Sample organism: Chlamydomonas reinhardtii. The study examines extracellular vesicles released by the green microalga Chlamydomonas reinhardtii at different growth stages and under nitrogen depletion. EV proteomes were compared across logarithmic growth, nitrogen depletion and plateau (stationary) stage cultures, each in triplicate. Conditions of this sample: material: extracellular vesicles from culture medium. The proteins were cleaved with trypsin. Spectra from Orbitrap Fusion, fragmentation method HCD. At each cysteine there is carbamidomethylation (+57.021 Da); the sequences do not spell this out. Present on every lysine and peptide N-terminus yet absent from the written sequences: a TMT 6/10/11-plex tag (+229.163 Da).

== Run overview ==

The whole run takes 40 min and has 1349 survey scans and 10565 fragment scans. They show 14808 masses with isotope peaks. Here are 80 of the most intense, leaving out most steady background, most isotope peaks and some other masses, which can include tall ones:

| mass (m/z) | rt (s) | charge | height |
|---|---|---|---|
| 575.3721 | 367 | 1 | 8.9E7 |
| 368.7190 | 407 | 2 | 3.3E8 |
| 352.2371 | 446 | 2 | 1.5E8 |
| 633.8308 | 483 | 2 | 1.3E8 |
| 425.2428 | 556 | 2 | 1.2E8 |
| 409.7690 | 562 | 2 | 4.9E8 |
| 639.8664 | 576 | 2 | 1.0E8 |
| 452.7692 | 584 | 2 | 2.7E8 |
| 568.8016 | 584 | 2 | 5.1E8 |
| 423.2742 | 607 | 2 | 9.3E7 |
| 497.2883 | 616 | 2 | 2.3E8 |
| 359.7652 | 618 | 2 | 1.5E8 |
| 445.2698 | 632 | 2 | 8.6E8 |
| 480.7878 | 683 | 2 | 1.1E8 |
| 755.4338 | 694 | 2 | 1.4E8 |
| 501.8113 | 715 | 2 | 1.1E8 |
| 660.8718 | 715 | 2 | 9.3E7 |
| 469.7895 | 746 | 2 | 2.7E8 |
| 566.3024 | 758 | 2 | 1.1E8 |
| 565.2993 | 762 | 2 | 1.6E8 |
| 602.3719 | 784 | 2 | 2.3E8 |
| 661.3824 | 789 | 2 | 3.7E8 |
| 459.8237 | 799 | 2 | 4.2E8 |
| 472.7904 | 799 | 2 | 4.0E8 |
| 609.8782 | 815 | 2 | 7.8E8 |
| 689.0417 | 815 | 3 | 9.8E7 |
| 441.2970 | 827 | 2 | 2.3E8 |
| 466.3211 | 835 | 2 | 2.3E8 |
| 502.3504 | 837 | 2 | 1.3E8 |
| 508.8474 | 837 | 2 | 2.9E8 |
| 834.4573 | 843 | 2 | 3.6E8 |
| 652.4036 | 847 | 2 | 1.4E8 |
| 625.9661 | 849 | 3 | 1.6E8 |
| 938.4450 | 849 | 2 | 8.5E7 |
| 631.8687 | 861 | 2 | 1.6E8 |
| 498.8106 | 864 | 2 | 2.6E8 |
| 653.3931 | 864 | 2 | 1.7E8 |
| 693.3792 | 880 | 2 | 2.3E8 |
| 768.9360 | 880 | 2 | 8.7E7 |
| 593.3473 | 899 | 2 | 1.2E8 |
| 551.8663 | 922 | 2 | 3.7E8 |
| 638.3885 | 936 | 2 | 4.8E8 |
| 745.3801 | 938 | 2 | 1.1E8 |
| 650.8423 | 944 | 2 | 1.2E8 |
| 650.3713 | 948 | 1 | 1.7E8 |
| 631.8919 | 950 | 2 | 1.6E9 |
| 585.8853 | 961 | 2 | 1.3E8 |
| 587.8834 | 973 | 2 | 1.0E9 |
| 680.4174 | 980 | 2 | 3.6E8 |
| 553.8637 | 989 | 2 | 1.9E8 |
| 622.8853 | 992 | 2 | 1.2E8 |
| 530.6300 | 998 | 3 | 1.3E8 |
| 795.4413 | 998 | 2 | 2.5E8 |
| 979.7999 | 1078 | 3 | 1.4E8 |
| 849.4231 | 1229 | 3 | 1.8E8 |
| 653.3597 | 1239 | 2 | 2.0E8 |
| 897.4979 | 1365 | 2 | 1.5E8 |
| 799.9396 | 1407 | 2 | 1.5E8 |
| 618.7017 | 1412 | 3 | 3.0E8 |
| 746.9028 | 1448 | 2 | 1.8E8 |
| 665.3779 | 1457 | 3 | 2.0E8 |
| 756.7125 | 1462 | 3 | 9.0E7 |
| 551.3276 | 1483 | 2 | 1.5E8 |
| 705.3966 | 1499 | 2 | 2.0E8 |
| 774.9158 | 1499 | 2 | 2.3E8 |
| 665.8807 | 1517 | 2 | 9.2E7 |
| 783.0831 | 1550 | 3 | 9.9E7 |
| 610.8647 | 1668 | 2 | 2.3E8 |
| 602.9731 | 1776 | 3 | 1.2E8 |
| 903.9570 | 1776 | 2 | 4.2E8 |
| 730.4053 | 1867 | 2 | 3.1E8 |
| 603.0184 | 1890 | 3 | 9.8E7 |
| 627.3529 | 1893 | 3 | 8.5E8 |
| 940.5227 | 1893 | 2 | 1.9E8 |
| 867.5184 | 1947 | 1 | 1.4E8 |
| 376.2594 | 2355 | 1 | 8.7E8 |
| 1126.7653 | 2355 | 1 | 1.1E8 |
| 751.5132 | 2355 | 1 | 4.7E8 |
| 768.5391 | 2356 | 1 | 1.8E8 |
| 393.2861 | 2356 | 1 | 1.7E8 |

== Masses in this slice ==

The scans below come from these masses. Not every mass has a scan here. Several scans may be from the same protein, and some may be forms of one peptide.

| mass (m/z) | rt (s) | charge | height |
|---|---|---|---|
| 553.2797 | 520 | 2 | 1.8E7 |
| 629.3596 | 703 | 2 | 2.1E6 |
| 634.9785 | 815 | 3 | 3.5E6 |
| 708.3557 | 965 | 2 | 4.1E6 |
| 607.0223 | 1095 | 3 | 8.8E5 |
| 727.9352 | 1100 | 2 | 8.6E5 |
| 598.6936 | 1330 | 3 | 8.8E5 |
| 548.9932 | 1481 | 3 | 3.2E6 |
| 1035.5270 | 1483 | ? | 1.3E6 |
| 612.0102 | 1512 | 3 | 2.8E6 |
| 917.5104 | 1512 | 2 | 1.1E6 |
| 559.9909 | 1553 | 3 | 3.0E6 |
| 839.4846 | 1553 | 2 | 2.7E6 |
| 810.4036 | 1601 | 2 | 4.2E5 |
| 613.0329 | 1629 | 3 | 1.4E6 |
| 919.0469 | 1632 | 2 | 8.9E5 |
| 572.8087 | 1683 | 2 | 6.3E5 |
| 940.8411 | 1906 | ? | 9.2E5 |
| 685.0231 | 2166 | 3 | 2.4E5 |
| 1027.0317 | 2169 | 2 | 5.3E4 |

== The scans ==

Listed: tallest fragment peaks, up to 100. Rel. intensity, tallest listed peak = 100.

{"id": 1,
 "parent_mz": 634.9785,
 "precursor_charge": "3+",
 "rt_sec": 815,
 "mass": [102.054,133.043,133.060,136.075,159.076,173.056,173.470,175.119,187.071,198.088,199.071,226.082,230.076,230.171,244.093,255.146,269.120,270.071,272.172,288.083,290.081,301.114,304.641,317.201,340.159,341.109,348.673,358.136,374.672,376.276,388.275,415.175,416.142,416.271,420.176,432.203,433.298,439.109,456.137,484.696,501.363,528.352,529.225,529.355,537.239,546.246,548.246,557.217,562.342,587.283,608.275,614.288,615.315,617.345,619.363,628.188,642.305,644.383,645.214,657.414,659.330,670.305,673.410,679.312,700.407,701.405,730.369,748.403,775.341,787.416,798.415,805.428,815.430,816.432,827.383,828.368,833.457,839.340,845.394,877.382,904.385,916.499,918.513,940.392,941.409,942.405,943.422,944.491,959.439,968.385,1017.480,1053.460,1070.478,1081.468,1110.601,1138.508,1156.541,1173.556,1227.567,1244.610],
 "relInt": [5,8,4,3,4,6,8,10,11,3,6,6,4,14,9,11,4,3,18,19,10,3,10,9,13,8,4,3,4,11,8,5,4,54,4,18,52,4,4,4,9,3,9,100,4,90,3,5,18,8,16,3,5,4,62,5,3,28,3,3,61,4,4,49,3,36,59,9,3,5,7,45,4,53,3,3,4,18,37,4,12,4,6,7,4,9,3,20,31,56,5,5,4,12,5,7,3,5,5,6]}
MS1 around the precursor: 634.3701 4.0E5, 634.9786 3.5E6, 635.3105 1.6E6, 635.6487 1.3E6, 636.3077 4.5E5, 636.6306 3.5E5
Rank 1: not identified

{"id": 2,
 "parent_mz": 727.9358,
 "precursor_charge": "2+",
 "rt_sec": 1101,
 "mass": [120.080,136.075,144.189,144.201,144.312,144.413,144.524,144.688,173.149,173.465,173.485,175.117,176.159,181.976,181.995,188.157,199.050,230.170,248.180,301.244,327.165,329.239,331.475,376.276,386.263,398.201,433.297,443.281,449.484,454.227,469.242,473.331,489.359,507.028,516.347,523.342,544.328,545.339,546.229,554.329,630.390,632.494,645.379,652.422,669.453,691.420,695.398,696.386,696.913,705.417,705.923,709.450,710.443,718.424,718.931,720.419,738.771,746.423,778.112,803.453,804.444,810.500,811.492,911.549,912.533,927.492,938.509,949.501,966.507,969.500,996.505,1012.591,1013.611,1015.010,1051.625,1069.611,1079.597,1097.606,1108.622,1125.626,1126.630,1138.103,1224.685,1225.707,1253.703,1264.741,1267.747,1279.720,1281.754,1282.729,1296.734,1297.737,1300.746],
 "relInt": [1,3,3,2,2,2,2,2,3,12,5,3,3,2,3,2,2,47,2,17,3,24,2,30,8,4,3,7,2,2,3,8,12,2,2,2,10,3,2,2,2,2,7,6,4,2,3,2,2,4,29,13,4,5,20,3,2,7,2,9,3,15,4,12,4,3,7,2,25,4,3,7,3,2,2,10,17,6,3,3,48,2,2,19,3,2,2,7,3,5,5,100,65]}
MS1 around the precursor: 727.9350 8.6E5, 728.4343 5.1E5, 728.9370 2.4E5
Rank 1: VGGTTTGYLK
Est. probability: 0.99
Assigned peaks:
136.075 → immonium Y
230.170 → whole tag
301.244 → a1
329.239 → b1
376.276 → y1
386.263 → b2
443.281 → b3
489.359 → y2
544.328 → b4
645.379 → b5
652.422 → y3
709.450 → y4
718.931 → precursor-H2O++
746.423 → b6
803.453 → b7
810.500 → y5
911.549 → y6
938.509 → a8
966.507 → b8
1012.591 → y7
1069.611 → y8
1079.597 → b9
1108.622 → y9-H2O
1126.630 → y9

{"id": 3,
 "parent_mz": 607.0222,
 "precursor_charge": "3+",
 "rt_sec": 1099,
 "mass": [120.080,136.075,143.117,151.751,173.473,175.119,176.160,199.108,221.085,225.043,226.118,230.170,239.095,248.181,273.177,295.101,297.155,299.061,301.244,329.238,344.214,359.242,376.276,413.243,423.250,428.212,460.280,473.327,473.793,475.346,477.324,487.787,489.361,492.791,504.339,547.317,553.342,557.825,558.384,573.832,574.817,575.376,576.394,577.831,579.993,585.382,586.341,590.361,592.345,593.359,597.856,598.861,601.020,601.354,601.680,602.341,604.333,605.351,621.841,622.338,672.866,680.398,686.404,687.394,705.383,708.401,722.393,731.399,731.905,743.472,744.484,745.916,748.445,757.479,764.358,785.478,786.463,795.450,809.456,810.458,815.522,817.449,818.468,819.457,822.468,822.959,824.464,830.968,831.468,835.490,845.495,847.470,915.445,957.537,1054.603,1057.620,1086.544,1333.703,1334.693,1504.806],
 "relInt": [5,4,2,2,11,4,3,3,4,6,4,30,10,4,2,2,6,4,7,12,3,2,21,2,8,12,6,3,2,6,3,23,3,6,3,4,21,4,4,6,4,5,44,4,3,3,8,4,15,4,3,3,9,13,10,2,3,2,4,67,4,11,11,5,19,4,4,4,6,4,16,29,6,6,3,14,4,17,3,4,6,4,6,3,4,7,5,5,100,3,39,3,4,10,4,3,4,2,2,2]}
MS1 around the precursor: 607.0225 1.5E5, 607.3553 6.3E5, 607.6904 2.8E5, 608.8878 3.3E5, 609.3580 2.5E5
Rank 1: VMSGTLRPGDTVK
Est. probability: 0.99
Assigned peaks:
230.170 → whole tag
301.244 → a1
329.238 → b1
376.276 → y1
423.250 → y6++
460.280 → b2
475.346 → y2
487.787 → b7++
492.791 → y7-NH3++
547.317 → b3
558.384 → y3-H2O
576.394 → y3
601.020 → precursor-H2O+++
601.354 → precursor-NH3+++
604.333 → b4
622.338 → b10++
672.866 → b11++
680.398 → y11++
705.383 → b5
722.393 → b12++
745.916 → y12++
748.445 → y5
818.468 → b6
845.495 → y6
957.537 → b7-NH3
1054.603 → b8-NH3

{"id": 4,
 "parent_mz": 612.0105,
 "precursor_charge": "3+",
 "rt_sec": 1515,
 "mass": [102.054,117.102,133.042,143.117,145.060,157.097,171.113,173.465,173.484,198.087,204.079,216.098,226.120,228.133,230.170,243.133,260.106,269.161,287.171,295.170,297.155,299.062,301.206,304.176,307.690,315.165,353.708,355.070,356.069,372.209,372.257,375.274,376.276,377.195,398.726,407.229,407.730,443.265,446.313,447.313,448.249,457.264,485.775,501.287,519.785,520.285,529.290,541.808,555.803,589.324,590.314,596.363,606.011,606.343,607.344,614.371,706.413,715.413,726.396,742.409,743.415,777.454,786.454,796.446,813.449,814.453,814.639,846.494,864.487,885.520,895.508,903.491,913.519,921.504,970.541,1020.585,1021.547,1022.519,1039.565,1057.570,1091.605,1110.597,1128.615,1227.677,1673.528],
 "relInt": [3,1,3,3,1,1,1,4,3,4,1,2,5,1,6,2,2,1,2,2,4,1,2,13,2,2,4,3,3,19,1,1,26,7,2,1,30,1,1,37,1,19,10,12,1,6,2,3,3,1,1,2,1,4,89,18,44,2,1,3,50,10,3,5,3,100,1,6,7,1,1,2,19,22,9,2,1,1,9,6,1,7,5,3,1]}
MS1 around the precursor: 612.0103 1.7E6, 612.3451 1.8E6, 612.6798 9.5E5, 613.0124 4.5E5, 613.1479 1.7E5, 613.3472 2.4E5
Rank 1: AAELEAVGSAVCAK
Est. probability: 0.99
Assigned peaks:
102.054 → immonium E
133.042 → immonium C(cam)
143.117 → int. AV-CO
145.060 → int. GS
157.097 → int. VG
171.113 → int. AV
198.087 → int. GSA-H2O
216.098 → int. GSA
228.133 → int. AVG
230.170 → whole tag
243.133 → int. EL
260.106 → int. VC
301.206 → b1
304.176 → y3++
315.165 → int. AVGS
353.708 → y4++
376.276 → y1
447.313 → y2
501.287 → b3
590.314 → y3-NH3
596.363 → b4-H2O
606.011 → precursor-H2O+++
607.344 → y3
614.371 → b4
706.413 → y4
743.415 → b5
777.454 → y5
786.454 → a6
796.446 → b6-H2O
814.453 → b6
864.487 → y6
885.520 → a7
895.508 → b7-H2O
903.491 → y7-H2O
913.519 → b7
921.504 → y7
970.541 → b8
1039.565 → b9-H2O
1057.570 → b9
1091.605 → y9
1110.597 → b10-H2O
1128.615 → b10
1227.677 → b11

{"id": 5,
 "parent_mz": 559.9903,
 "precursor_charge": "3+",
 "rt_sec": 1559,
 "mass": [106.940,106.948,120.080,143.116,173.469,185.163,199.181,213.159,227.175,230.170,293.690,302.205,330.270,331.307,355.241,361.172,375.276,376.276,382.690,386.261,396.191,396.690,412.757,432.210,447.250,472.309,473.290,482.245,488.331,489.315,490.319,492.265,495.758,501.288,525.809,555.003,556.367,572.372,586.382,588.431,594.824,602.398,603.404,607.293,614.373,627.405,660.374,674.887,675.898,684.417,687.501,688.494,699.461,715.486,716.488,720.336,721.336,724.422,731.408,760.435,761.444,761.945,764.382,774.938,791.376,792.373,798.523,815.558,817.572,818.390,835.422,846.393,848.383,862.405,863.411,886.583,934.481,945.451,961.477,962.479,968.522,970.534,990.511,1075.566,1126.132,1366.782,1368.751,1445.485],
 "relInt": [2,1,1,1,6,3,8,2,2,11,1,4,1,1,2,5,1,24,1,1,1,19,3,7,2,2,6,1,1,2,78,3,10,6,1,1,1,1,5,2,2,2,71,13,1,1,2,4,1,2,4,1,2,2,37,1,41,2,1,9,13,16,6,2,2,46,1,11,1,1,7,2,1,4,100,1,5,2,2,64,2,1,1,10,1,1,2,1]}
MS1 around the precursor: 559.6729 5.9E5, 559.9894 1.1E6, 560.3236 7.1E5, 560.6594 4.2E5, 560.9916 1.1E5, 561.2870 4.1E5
Rank 1: FDDNAAVIINK
Est. probability: 0.99
Assigned peaks:
120.080 → immonium F
185.163 → int. VI-CO
199.181 → int. II-CO
213.159 → int. VI
227.175 → int. II
230.170 → whole tag
293.690 → y3-NH3++
302.205 → y3++
376.276 → y1
472.309 → y2-H2O
473.290 → y2-NH3
490.319 → y2
492.265 → b2
586.382 → y3-NH3
603.404 → y3
607.293 → b3
699.461 → y4-NH3
716.488 → y4
721.336 → b4
764.382 → a5
792.373 → b5
798.523 → y5-NH3
815.558 → y5
863.411 → b6
934.481 → a7
945.451 → b7-NH3
962.479 → b7
1075.566 → b8

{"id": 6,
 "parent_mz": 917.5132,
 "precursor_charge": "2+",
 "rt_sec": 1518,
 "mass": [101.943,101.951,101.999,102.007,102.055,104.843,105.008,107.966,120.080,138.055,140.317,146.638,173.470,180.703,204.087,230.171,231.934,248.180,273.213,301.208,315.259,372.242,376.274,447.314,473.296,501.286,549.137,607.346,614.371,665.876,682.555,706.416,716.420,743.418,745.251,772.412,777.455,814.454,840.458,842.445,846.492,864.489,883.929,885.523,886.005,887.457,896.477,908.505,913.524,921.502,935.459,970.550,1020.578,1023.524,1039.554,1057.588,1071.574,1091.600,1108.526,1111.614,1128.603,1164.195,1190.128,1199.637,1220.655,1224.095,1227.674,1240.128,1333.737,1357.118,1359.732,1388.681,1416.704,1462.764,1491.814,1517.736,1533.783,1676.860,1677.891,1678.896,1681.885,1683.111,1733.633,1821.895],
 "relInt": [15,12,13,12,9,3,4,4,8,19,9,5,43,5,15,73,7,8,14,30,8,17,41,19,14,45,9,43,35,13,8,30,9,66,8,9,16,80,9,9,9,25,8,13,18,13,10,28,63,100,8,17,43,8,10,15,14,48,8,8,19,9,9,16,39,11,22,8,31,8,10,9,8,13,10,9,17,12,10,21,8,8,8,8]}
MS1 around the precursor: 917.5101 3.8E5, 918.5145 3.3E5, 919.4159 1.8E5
Same neutral mass as scan 4, at another charge and at about the same time. The peaks in common include scan 4's y1, y2, y3, y4, y5, y6, y7 and y9.
Rank 1: AAELEAVGSAVCAK
Est. probability: 0.99
Assigned peaks:
102.055 → immonium E
230.171 → whole tag
273.213 → a1
301.208 → b1
372.242 → b2
376.274 → y1
447.314 → y2
473.296 → a3
501.286 → b3
607.346 → y3
614.371 → b4
706.416 → y4
743.418 → b5
777.455 → y5
814.454 → b6
864.489 → y6
885.523 → a7
908.505 → precursor-H2O++
913.524 → b7
921.502 → y7
970.550 → b8
1020.578 → y8
1039.554 → b9-H2O
1057.588 → b9
1091.600 → y9
1128.603 → b10
1220.655 → y10
1227.674 → b11
1333.737 → y11
1462.764 → y12

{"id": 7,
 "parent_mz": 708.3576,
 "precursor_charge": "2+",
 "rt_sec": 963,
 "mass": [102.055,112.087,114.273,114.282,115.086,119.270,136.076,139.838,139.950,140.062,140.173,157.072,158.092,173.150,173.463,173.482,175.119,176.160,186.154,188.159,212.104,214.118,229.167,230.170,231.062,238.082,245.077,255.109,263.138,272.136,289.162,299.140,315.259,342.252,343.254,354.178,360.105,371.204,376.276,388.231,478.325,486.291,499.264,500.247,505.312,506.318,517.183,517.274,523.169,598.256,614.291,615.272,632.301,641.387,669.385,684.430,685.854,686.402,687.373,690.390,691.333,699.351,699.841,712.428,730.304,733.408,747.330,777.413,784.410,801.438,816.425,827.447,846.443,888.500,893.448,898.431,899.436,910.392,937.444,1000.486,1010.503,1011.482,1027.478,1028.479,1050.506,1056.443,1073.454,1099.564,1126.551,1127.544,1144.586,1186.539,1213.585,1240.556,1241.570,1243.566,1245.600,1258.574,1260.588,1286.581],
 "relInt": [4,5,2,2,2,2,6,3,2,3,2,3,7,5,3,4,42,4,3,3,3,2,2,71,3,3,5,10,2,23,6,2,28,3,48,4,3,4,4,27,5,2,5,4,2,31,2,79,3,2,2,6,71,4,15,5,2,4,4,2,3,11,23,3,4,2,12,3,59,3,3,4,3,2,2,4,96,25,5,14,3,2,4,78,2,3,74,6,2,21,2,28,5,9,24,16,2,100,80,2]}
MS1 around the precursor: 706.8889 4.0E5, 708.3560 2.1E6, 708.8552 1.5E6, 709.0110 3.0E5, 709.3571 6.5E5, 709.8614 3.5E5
Rank 1: LYYDDEVNR
Est. probability: 0.99
Assigned peaks:
102.055 → immonium E
112.087 → immonium R-NH3
136.076 → immonium Y
158.092 → y1-NH3
175.119 → y1
214.118 → int. VN
230.170 → whole tag
231.062 → int. DD
245.077 → int. DE
272.136 → y2-NH3
289.162 → y2
315.259 → a1
343.254 → b1
360.105 → int. DDE
371.204 → y3-NH3
388.231 → y3
478.325 → a2
499.264 → y4-H2O
500.247 → y4-NH3
506.318 → b2
517.274 → y4
523.169 → int. YDDE
614.291 → y5-H2O
615.272 → y5-NH3
632.301 → y5
641.387 → a3
669.385 → b3
699.351 → precursor-H2O++
699.841 → precursor-NH3++
730.304 → y6-NH3
747.330 → y6
784.410 → b4
899.436 → b5
910.392 → y7
1000.486 → a6
1028.479 → b6
1073.454 → y8
1127.544 → b7

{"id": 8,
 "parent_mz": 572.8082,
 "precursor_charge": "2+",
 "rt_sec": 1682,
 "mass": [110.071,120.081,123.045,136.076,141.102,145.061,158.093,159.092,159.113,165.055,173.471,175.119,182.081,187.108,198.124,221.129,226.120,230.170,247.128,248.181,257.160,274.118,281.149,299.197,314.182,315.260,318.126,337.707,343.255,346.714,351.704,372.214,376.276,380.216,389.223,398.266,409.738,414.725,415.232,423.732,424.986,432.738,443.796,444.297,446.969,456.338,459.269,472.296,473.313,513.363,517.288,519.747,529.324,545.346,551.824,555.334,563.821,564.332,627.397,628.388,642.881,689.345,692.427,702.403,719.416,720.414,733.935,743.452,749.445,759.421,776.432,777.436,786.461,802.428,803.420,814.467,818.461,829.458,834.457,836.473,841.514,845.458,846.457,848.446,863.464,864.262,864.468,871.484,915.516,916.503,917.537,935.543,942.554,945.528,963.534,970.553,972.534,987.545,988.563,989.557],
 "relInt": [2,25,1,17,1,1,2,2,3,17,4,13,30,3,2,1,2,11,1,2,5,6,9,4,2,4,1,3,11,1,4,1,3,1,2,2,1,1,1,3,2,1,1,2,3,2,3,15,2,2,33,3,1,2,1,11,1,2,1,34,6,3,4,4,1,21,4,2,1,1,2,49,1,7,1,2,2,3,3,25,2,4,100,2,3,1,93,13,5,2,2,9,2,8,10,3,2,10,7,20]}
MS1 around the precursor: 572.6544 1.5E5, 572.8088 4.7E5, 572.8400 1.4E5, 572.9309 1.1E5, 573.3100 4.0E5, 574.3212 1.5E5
Rank 1: no reliable match

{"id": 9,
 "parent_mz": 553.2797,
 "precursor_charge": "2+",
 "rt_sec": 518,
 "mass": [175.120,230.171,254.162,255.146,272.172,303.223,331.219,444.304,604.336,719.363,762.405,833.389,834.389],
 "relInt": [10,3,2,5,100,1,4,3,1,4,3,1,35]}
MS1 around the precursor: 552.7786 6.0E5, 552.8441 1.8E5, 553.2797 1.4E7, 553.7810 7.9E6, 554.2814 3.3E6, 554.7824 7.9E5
Rank 1: TLCDDPR
Est. probability: 0.95
Assigned peaks:
175.120 → y1
230.171 → whole tag
254.162 → y2-H2O
255.146 → y2-NH3
272.172 → y2
303.223 → a1
331.219 → b1
444.304 → b2
604.336 → b3
719.363 → b4
834.389 → b5

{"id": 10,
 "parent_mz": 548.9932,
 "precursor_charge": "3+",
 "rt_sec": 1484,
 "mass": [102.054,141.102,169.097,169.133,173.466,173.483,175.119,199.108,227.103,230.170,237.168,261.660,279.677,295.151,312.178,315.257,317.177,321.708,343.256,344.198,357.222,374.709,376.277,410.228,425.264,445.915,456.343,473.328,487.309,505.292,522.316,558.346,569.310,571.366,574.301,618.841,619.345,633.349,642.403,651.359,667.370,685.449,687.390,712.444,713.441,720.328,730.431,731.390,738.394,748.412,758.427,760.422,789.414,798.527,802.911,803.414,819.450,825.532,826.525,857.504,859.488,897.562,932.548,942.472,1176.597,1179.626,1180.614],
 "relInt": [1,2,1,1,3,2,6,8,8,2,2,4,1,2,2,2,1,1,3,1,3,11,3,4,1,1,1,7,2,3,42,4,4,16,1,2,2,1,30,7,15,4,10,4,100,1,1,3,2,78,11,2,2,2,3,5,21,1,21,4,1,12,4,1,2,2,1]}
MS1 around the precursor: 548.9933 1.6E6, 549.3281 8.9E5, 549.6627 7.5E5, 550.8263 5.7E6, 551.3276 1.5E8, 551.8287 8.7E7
Rank 1: ILDAAIAPEPIHR
Est. probability: 0.99
Assigned peaks:
102.054 → immonium E
141.102 → int. AP-CO
169.097 → int. AP
175.119 → y1
199.108 → int. PE-CO
227.103 → int. PE
230.170 → whole tag
261.660 → y4++
295.151 → y2-NH3
312.178 → y2
315.257 → a1
317.177 → y5-H2O++
343.256 → b1
374.709 → y6++
410.228 → y7++
425.264 → y3
456.343 → b2
505.292 → y4-NH3
522.316 → y4
571.366 → b3
574.301 → int. PEPIH
633.349 → y5-H2O
642.403 → b4
651.359 → y5
685.449 → a5
713.441 → b5
731.390 → y6-NH3
748.412 → y6
798.527 → a6
819.450 → y7
826.525 → b6
897.562 → b7

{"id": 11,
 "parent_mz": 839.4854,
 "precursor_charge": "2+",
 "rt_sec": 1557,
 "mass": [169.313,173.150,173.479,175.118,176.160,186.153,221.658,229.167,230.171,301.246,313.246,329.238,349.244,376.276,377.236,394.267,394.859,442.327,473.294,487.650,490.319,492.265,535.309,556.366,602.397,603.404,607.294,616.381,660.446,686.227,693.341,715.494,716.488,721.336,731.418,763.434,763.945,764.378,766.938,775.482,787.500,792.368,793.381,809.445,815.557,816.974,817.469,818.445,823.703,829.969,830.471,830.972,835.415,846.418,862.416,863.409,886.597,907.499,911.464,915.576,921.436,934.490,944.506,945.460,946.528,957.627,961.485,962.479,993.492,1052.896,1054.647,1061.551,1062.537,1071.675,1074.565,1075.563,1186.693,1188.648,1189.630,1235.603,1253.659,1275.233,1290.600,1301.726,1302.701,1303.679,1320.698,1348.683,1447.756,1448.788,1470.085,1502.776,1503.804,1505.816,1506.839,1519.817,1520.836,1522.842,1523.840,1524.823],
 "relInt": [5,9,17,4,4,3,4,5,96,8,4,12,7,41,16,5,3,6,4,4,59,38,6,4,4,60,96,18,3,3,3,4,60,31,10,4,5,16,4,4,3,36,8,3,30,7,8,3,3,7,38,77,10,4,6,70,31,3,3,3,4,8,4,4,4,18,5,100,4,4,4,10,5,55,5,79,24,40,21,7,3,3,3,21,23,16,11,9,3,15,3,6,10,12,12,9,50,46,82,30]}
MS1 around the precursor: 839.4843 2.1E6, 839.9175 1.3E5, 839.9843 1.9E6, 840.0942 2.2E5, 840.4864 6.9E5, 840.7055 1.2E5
The same neutral mass as scan 5, in a different charge state and at about the same time. The peaks in common include that scan's b6, b7, b8, y1, y2, y3, y4 and y5.
Rank 1: FDDNAAVIINK
Est. probability: 0.99
Assigned peaks:
230.171 → whole tag
349.244 → a1
376.276 → y1
377.236 → b1
473.294 → y2-NH3
490.319 → y2
492.265 → b2
603.404 → y3
607.294 → b3
693.341 → a4
716.488 → y4
721.336 → b4
764.378 → a5
792.368 → b5
815.557 → y5
830.471 → precursor-H2O++
830.972 → precursor-NH3++
835.415 → a6
863.409 → b6
886.597 → y6
934.490 → a7
945.460 → b7-NH3
957.627 → y7
962.479 → b7
1054.647 → y8-NH3
1071.675 → y8
1075.563 → b8
1186.693 → y9
1188.648 → b9
1301.726 → y10
1302.701 → b10

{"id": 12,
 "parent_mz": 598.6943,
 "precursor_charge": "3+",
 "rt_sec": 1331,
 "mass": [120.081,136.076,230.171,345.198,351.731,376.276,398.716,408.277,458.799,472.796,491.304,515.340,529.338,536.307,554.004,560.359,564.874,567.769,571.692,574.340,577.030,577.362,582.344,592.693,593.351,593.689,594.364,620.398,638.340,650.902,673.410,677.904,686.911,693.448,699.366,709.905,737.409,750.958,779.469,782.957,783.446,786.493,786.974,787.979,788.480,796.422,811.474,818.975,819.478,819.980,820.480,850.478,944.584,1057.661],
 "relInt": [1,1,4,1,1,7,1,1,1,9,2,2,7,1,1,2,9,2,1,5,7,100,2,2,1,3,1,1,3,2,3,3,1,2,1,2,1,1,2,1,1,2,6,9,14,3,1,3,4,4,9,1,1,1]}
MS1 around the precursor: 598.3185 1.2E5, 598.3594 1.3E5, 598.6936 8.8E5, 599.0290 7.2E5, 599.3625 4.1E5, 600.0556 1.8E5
Rank 1: DKLELVM[+15.9949]DK
Est. probability: 0.90
Assigned peaks:
230.171 → whole tag
345.198 → b1
351.731 → b2++
376.276 → y1
408.277 → b3++
472.796 → b4++
491.304 → y2
529.338 → b5++
574.340 → y3-CH4SO
577.362 → precursor-CH4SO+++
592.693 → precursor-H2O+++
638.340 → y3
673.410 → y4-CH4SO
709.905 → b8++
737.409 → y4
786.493 → y5-CH4SO
944.584 → b4
1057.661 → b5

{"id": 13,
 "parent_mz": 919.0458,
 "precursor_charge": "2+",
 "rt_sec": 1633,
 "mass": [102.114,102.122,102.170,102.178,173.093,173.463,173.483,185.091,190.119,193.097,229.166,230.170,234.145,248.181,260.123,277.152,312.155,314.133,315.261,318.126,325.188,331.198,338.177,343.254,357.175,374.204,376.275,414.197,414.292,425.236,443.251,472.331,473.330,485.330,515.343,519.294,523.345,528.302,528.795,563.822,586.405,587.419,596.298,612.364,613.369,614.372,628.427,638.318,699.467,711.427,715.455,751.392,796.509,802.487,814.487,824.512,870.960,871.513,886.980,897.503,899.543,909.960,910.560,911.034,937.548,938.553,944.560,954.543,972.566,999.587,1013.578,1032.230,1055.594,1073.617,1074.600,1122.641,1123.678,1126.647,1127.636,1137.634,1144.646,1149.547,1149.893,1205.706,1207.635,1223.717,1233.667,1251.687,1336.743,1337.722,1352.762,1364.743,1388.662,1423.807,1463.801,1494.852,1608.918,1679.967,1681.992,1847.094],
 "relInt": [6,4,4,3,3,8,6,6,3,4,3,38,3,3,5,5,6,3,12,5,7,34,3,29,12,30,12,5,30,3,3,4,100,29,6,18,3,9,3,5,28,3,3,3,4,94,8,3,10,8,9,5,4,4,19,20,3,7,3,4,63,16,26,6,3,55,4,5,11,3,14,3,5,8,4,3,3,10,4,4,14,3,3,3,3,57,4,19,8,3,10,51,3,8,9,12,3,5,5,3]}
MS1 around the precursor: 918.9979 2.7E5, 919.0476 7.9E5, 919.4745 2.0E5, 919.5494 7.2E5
Rank 1: IAAEPLNPSELPK
Est. probability: 0.99
Assigned peaks:
185.091 → int. PS
230.170 → whole tag
314.133 → int. PSE
315.261 → a1
325.188 → int. PLN
343.254 → b1
376.275 → y1
414.292 → b2
473.330 → y2
485.330 → b3
586.405 → y3
612.364 → y9++
614.372 → b4
638.318 → int. PLNPSE
711.427 → b5
715.455 → y4
796.509 → a6
802.487 → y5
824.512 → b6
899.543 → y6
910.560 → a7
938.553 → b7
1013.578 → y7
1122.641 → b9
1205.706 → y9-H2O
1223.717 → y9
1233.667 → b10-H2O
1251.687 → b10
1352.762 → y10
1423.807 → y11
1494.852 → y12

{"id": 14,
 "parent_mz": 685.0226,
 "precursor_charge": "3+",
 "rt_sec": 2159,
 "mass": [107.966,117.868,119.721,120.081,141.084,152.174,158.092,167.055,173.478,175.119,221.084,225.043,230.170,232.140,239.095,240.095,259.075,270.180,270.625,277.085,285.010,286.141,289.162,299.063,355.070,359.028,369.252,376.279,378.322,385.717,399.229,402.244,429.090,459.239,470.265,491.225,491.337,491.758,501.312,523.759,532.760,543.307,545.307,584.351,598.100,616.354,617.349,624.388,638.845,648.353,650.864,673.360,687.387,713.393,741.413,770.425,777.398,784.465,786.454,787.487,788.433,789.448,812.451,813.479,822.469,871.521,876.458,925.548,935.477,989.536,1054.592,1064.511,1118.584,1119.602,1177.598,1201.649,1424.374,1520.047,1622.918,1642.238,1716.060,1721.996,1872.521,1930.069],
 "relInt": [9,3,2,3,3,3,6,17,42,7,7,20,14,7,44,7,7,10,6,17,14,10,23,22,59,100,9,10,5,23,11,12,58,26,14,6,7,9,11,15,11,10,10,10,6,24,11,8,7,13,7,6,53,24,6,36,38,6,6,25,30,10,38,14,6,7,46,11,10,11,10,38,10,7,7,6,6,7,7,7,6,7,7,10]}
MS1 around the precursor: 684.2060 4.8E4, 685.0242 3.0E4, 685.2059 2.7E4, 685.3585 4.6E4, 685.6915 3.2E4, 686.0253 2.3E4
Rank 1: VTDAATM[+15.9949]EIVEM[+15.9949]VLGGR
Est. probability: 0.99
Assigned peaks:
158.092 → y1-NH3
175.119 → y1
230.170 → whole tag
232.140 → y2
270.180 → int. VLG
289.162 → y3
402.244 → y4
501.312 → y5
545.307 → b3
584.351 → y6-CH4SO
616.354 → b4
648.353 → y6
687.387 → b5
713.393 → y7-CH4SO
770.425 → b6-H2O
777.398 → y7
788.433 → b6
876.458 → y8
925.548 → y9-CH4SO
935.477 → b7
989.536 → y9
1054.592 → y10-CH4SO
1064.511 → b8
1118.584 → y10
1177.598 → b9

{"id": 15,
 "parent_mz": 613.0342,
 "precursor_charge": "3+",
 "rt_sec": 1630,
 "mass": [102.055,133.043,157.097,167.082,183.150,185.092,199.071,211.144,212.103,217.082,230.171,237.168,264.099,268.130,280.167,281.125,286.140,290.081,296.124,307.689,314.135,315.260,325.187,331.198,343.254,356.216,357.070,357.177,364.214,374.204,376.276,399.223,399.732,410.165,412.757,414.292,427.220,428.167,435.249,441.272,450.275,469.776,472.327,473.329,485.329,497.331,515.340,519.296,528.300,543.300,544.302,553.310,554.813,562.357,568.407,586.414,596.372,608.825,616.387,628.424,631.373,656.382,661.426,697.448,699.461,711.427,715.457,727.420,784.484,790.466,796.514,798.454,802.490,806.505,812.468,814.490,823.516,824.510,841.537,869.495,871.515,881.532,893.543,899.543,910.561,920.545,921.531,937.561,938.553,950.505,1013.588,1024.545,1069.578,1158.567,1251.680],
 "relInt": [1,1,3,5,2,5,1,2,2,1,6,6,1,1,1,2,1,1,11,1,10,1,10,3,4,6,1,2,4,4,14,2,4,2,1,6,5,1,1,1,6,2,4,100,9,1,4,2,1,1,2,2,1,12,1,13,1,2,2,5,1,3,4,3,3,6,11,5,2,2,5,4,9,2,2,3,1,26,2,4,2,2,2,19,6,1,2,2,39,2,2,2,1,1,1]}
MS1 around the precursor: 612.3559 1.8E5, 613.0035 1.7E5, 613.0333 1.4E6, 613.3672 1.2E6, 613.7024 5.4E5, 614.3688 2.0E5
Same neutral mass as scan 13, in a different charge state and at about the same time. Shared peaks include that scan's b10, y1, y2, y3, y4, y5, y6 and y7.
Rank 1: IAAEPLNPSELPK
Est. probability: 0.99
Assigned peaks:
102.055 → immonium E
157.097 → int. PS-CO
167.082 → int. PS-H2O
183.150 → int. PL-CO
185.092 → int. PS
199.071 → int. SE-H2O
211.144 → int. PL
212.103 → int. NP
217.082 → int. SE
230.171 → whole tag
237.168 → y2++
296.124 → int. PSE-H2O
314.135 → int. PSE
315.260 → a1
325.187 → int. PLN
343.254 → b1
376.276 → y1
414.292 → b2
427.220 → int. PSEL
441.272 → y6-H2O++
450.275 → y6++
473.329 → y2
485.329 → b3
568.407 → y3-H2O
586.414 → y3
697.448 → y4-H2O
711.427 → b5
715.457 → y4
784.484 → y5-H2O
796.514 → a6
802.490 → y5
806.505 → b6-H2O
824.510 → b6
881.532 → y6-H2O
899.543 → y6
910.561 → a7
920.545 → b7-H2O
921.531 → b7-NH3
938.553 → b7
1013.588 → y7
1251.680 → b10

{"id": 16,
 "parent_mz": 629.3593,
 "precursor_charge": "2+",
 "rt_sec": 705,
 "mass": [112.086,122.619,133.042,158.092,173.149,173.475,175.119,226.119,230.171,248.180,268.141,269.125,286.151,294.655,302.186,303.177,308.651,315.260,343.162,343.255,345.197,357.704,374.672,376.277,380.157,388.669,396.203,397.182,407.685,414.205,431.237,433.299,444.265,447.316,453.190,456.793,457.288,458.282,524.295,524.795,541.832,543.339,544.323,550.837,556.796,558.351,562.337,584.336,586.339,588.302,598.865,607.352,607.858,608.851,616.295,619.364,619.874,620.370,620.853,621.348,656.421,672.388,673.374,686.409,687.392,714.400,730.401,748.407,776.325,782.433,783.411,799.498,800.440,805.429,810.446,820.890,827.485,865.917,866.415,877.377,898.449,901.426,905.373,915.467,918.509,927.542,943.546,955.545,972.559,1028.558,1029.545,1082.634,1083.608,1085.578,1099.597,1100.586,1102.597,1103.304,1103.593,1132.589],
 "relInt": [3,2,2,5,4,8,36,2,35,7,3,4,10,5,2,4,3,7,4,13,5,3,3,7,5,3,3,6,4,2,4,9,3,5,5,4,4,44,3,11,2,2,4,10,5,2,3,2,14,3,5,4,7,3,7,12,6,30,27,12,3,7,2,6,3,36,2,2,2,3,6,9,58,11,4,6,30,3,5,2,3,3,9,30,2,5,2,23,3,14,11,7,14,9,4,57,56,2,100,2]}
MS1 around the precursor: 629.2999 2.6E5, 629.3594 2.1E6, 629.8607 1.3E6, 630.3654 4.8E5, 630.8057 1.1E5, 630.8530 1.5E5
Rank 1: LDQQLQQR
Est. probability: 0.99
Assigned peaks:
112.086 → immonium R-NH3
158.092 → y1-NH3
175.119 → y1
230.171 → whole tag
286.151 → y2-NH3
303.177 → y2
315.260 → a1
343.255 → b1
431.237 → y3
458.282 → b2
544.323 → y4
558.351 → a3
586.339 → b3
620.853 → precursor-NH3++
686.409 → a4
714.400 → b4
783.411 → y6-NH3
800.440 → y6
827.485 → b5
898.449 → y7-NH3
915.467 → y7
955.545 → b6
1083.608 → b7

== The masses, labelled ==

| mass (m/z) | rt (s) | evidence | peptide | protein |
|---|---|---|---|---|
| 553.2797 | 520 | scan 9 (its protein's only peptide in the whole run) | TLCDDPR | Pherophorin domain-containing protein (A0A2K3D8X3) (rests on one peptide) |
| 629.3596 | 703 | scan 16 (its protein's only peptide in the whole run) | LDQQLQQR | IDA4 (rests on one peptide) |
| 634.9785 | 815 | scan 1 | unknown | - |
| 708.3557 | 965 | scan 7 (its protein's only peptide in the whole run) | LYYDDEVNR | SRCR domain-containing protein (A0A2K3DBQ4) (rests on one peptide) |
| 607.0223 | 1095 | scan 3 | VMSGTLRPGDTVK | Elongation factor Tu, chloroplastic (A8JCA8) |
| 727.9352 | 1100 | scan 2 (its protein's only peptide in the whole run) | VGGTTTGYLK | C2 NT-type domain-containing protein (A0A2K3DEA8) (rests on one peptide) |
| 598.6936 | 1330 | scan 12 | DKLELVM[+15.9949]DK | CBS domain-containing protein (A8J5B8) |
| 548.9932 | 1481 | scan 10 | ILDAAIAPEPIHR | Elongation factor Tu, chloroplastic (A8JCA8) |
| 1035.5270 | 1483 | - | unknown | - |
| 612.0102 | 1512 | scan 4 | AAELEAVGSAVCAK | CBS domain-containing protein (A8J5B8) |
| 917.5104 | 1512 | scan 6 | AAELEAVGSAVCAK | CBS domain-containing protein (A8J5B8) |
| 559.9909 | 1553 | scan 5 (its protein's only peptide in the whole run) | FDDNAAVIINK | rpl14 (rests on one peptide) |
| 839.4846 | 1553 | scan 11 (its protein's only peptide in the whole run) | FDDNAAVIINK | rpl14 (rests on one peptide) |
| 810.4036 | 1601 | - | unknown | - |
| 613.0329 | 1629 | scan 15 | IAAEPLNPSELPK | Elongation factor Tu, chloroplastic (A8JCA8) |
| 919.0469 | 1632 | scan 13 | IAAEPLNPSELPK | Elongation factor Tu, chloroplastic (A8JCA8) |
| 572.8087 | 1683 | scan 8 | unknown | - |
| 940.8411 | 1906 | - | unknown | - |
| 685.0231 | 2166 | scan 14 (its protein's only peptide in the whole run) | VTDAATM[+15.9949]EIVEM[+15.9949]VLGGR | acetylglutamate kinase (A8HPI1) (rests on one peptide) |
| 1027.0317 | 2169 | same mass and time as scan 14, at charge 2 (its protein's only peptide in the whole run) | VTDAATM[+15.9949]EIVEM[+15.9949]VLGGR | acetylglutamate kinase (A8HPI1) (rests on one peptide) |

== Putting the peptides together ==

- Scans 3, 10, 13 and 15: 3 peptides of Elongation factor Tu, chloroplastic (CHLRE_17g737250v5, A8JCA8). These scans cover residues 513-525, 607-619 and 808-820 of its 989 residues.
- Scans 4, 6 and 12: 2 peptides of CBS domain-containing protein (CHLRE_12g528000v5, A8J5B8). These scans cover residues 98-111 and 205-213 of its 409 residues.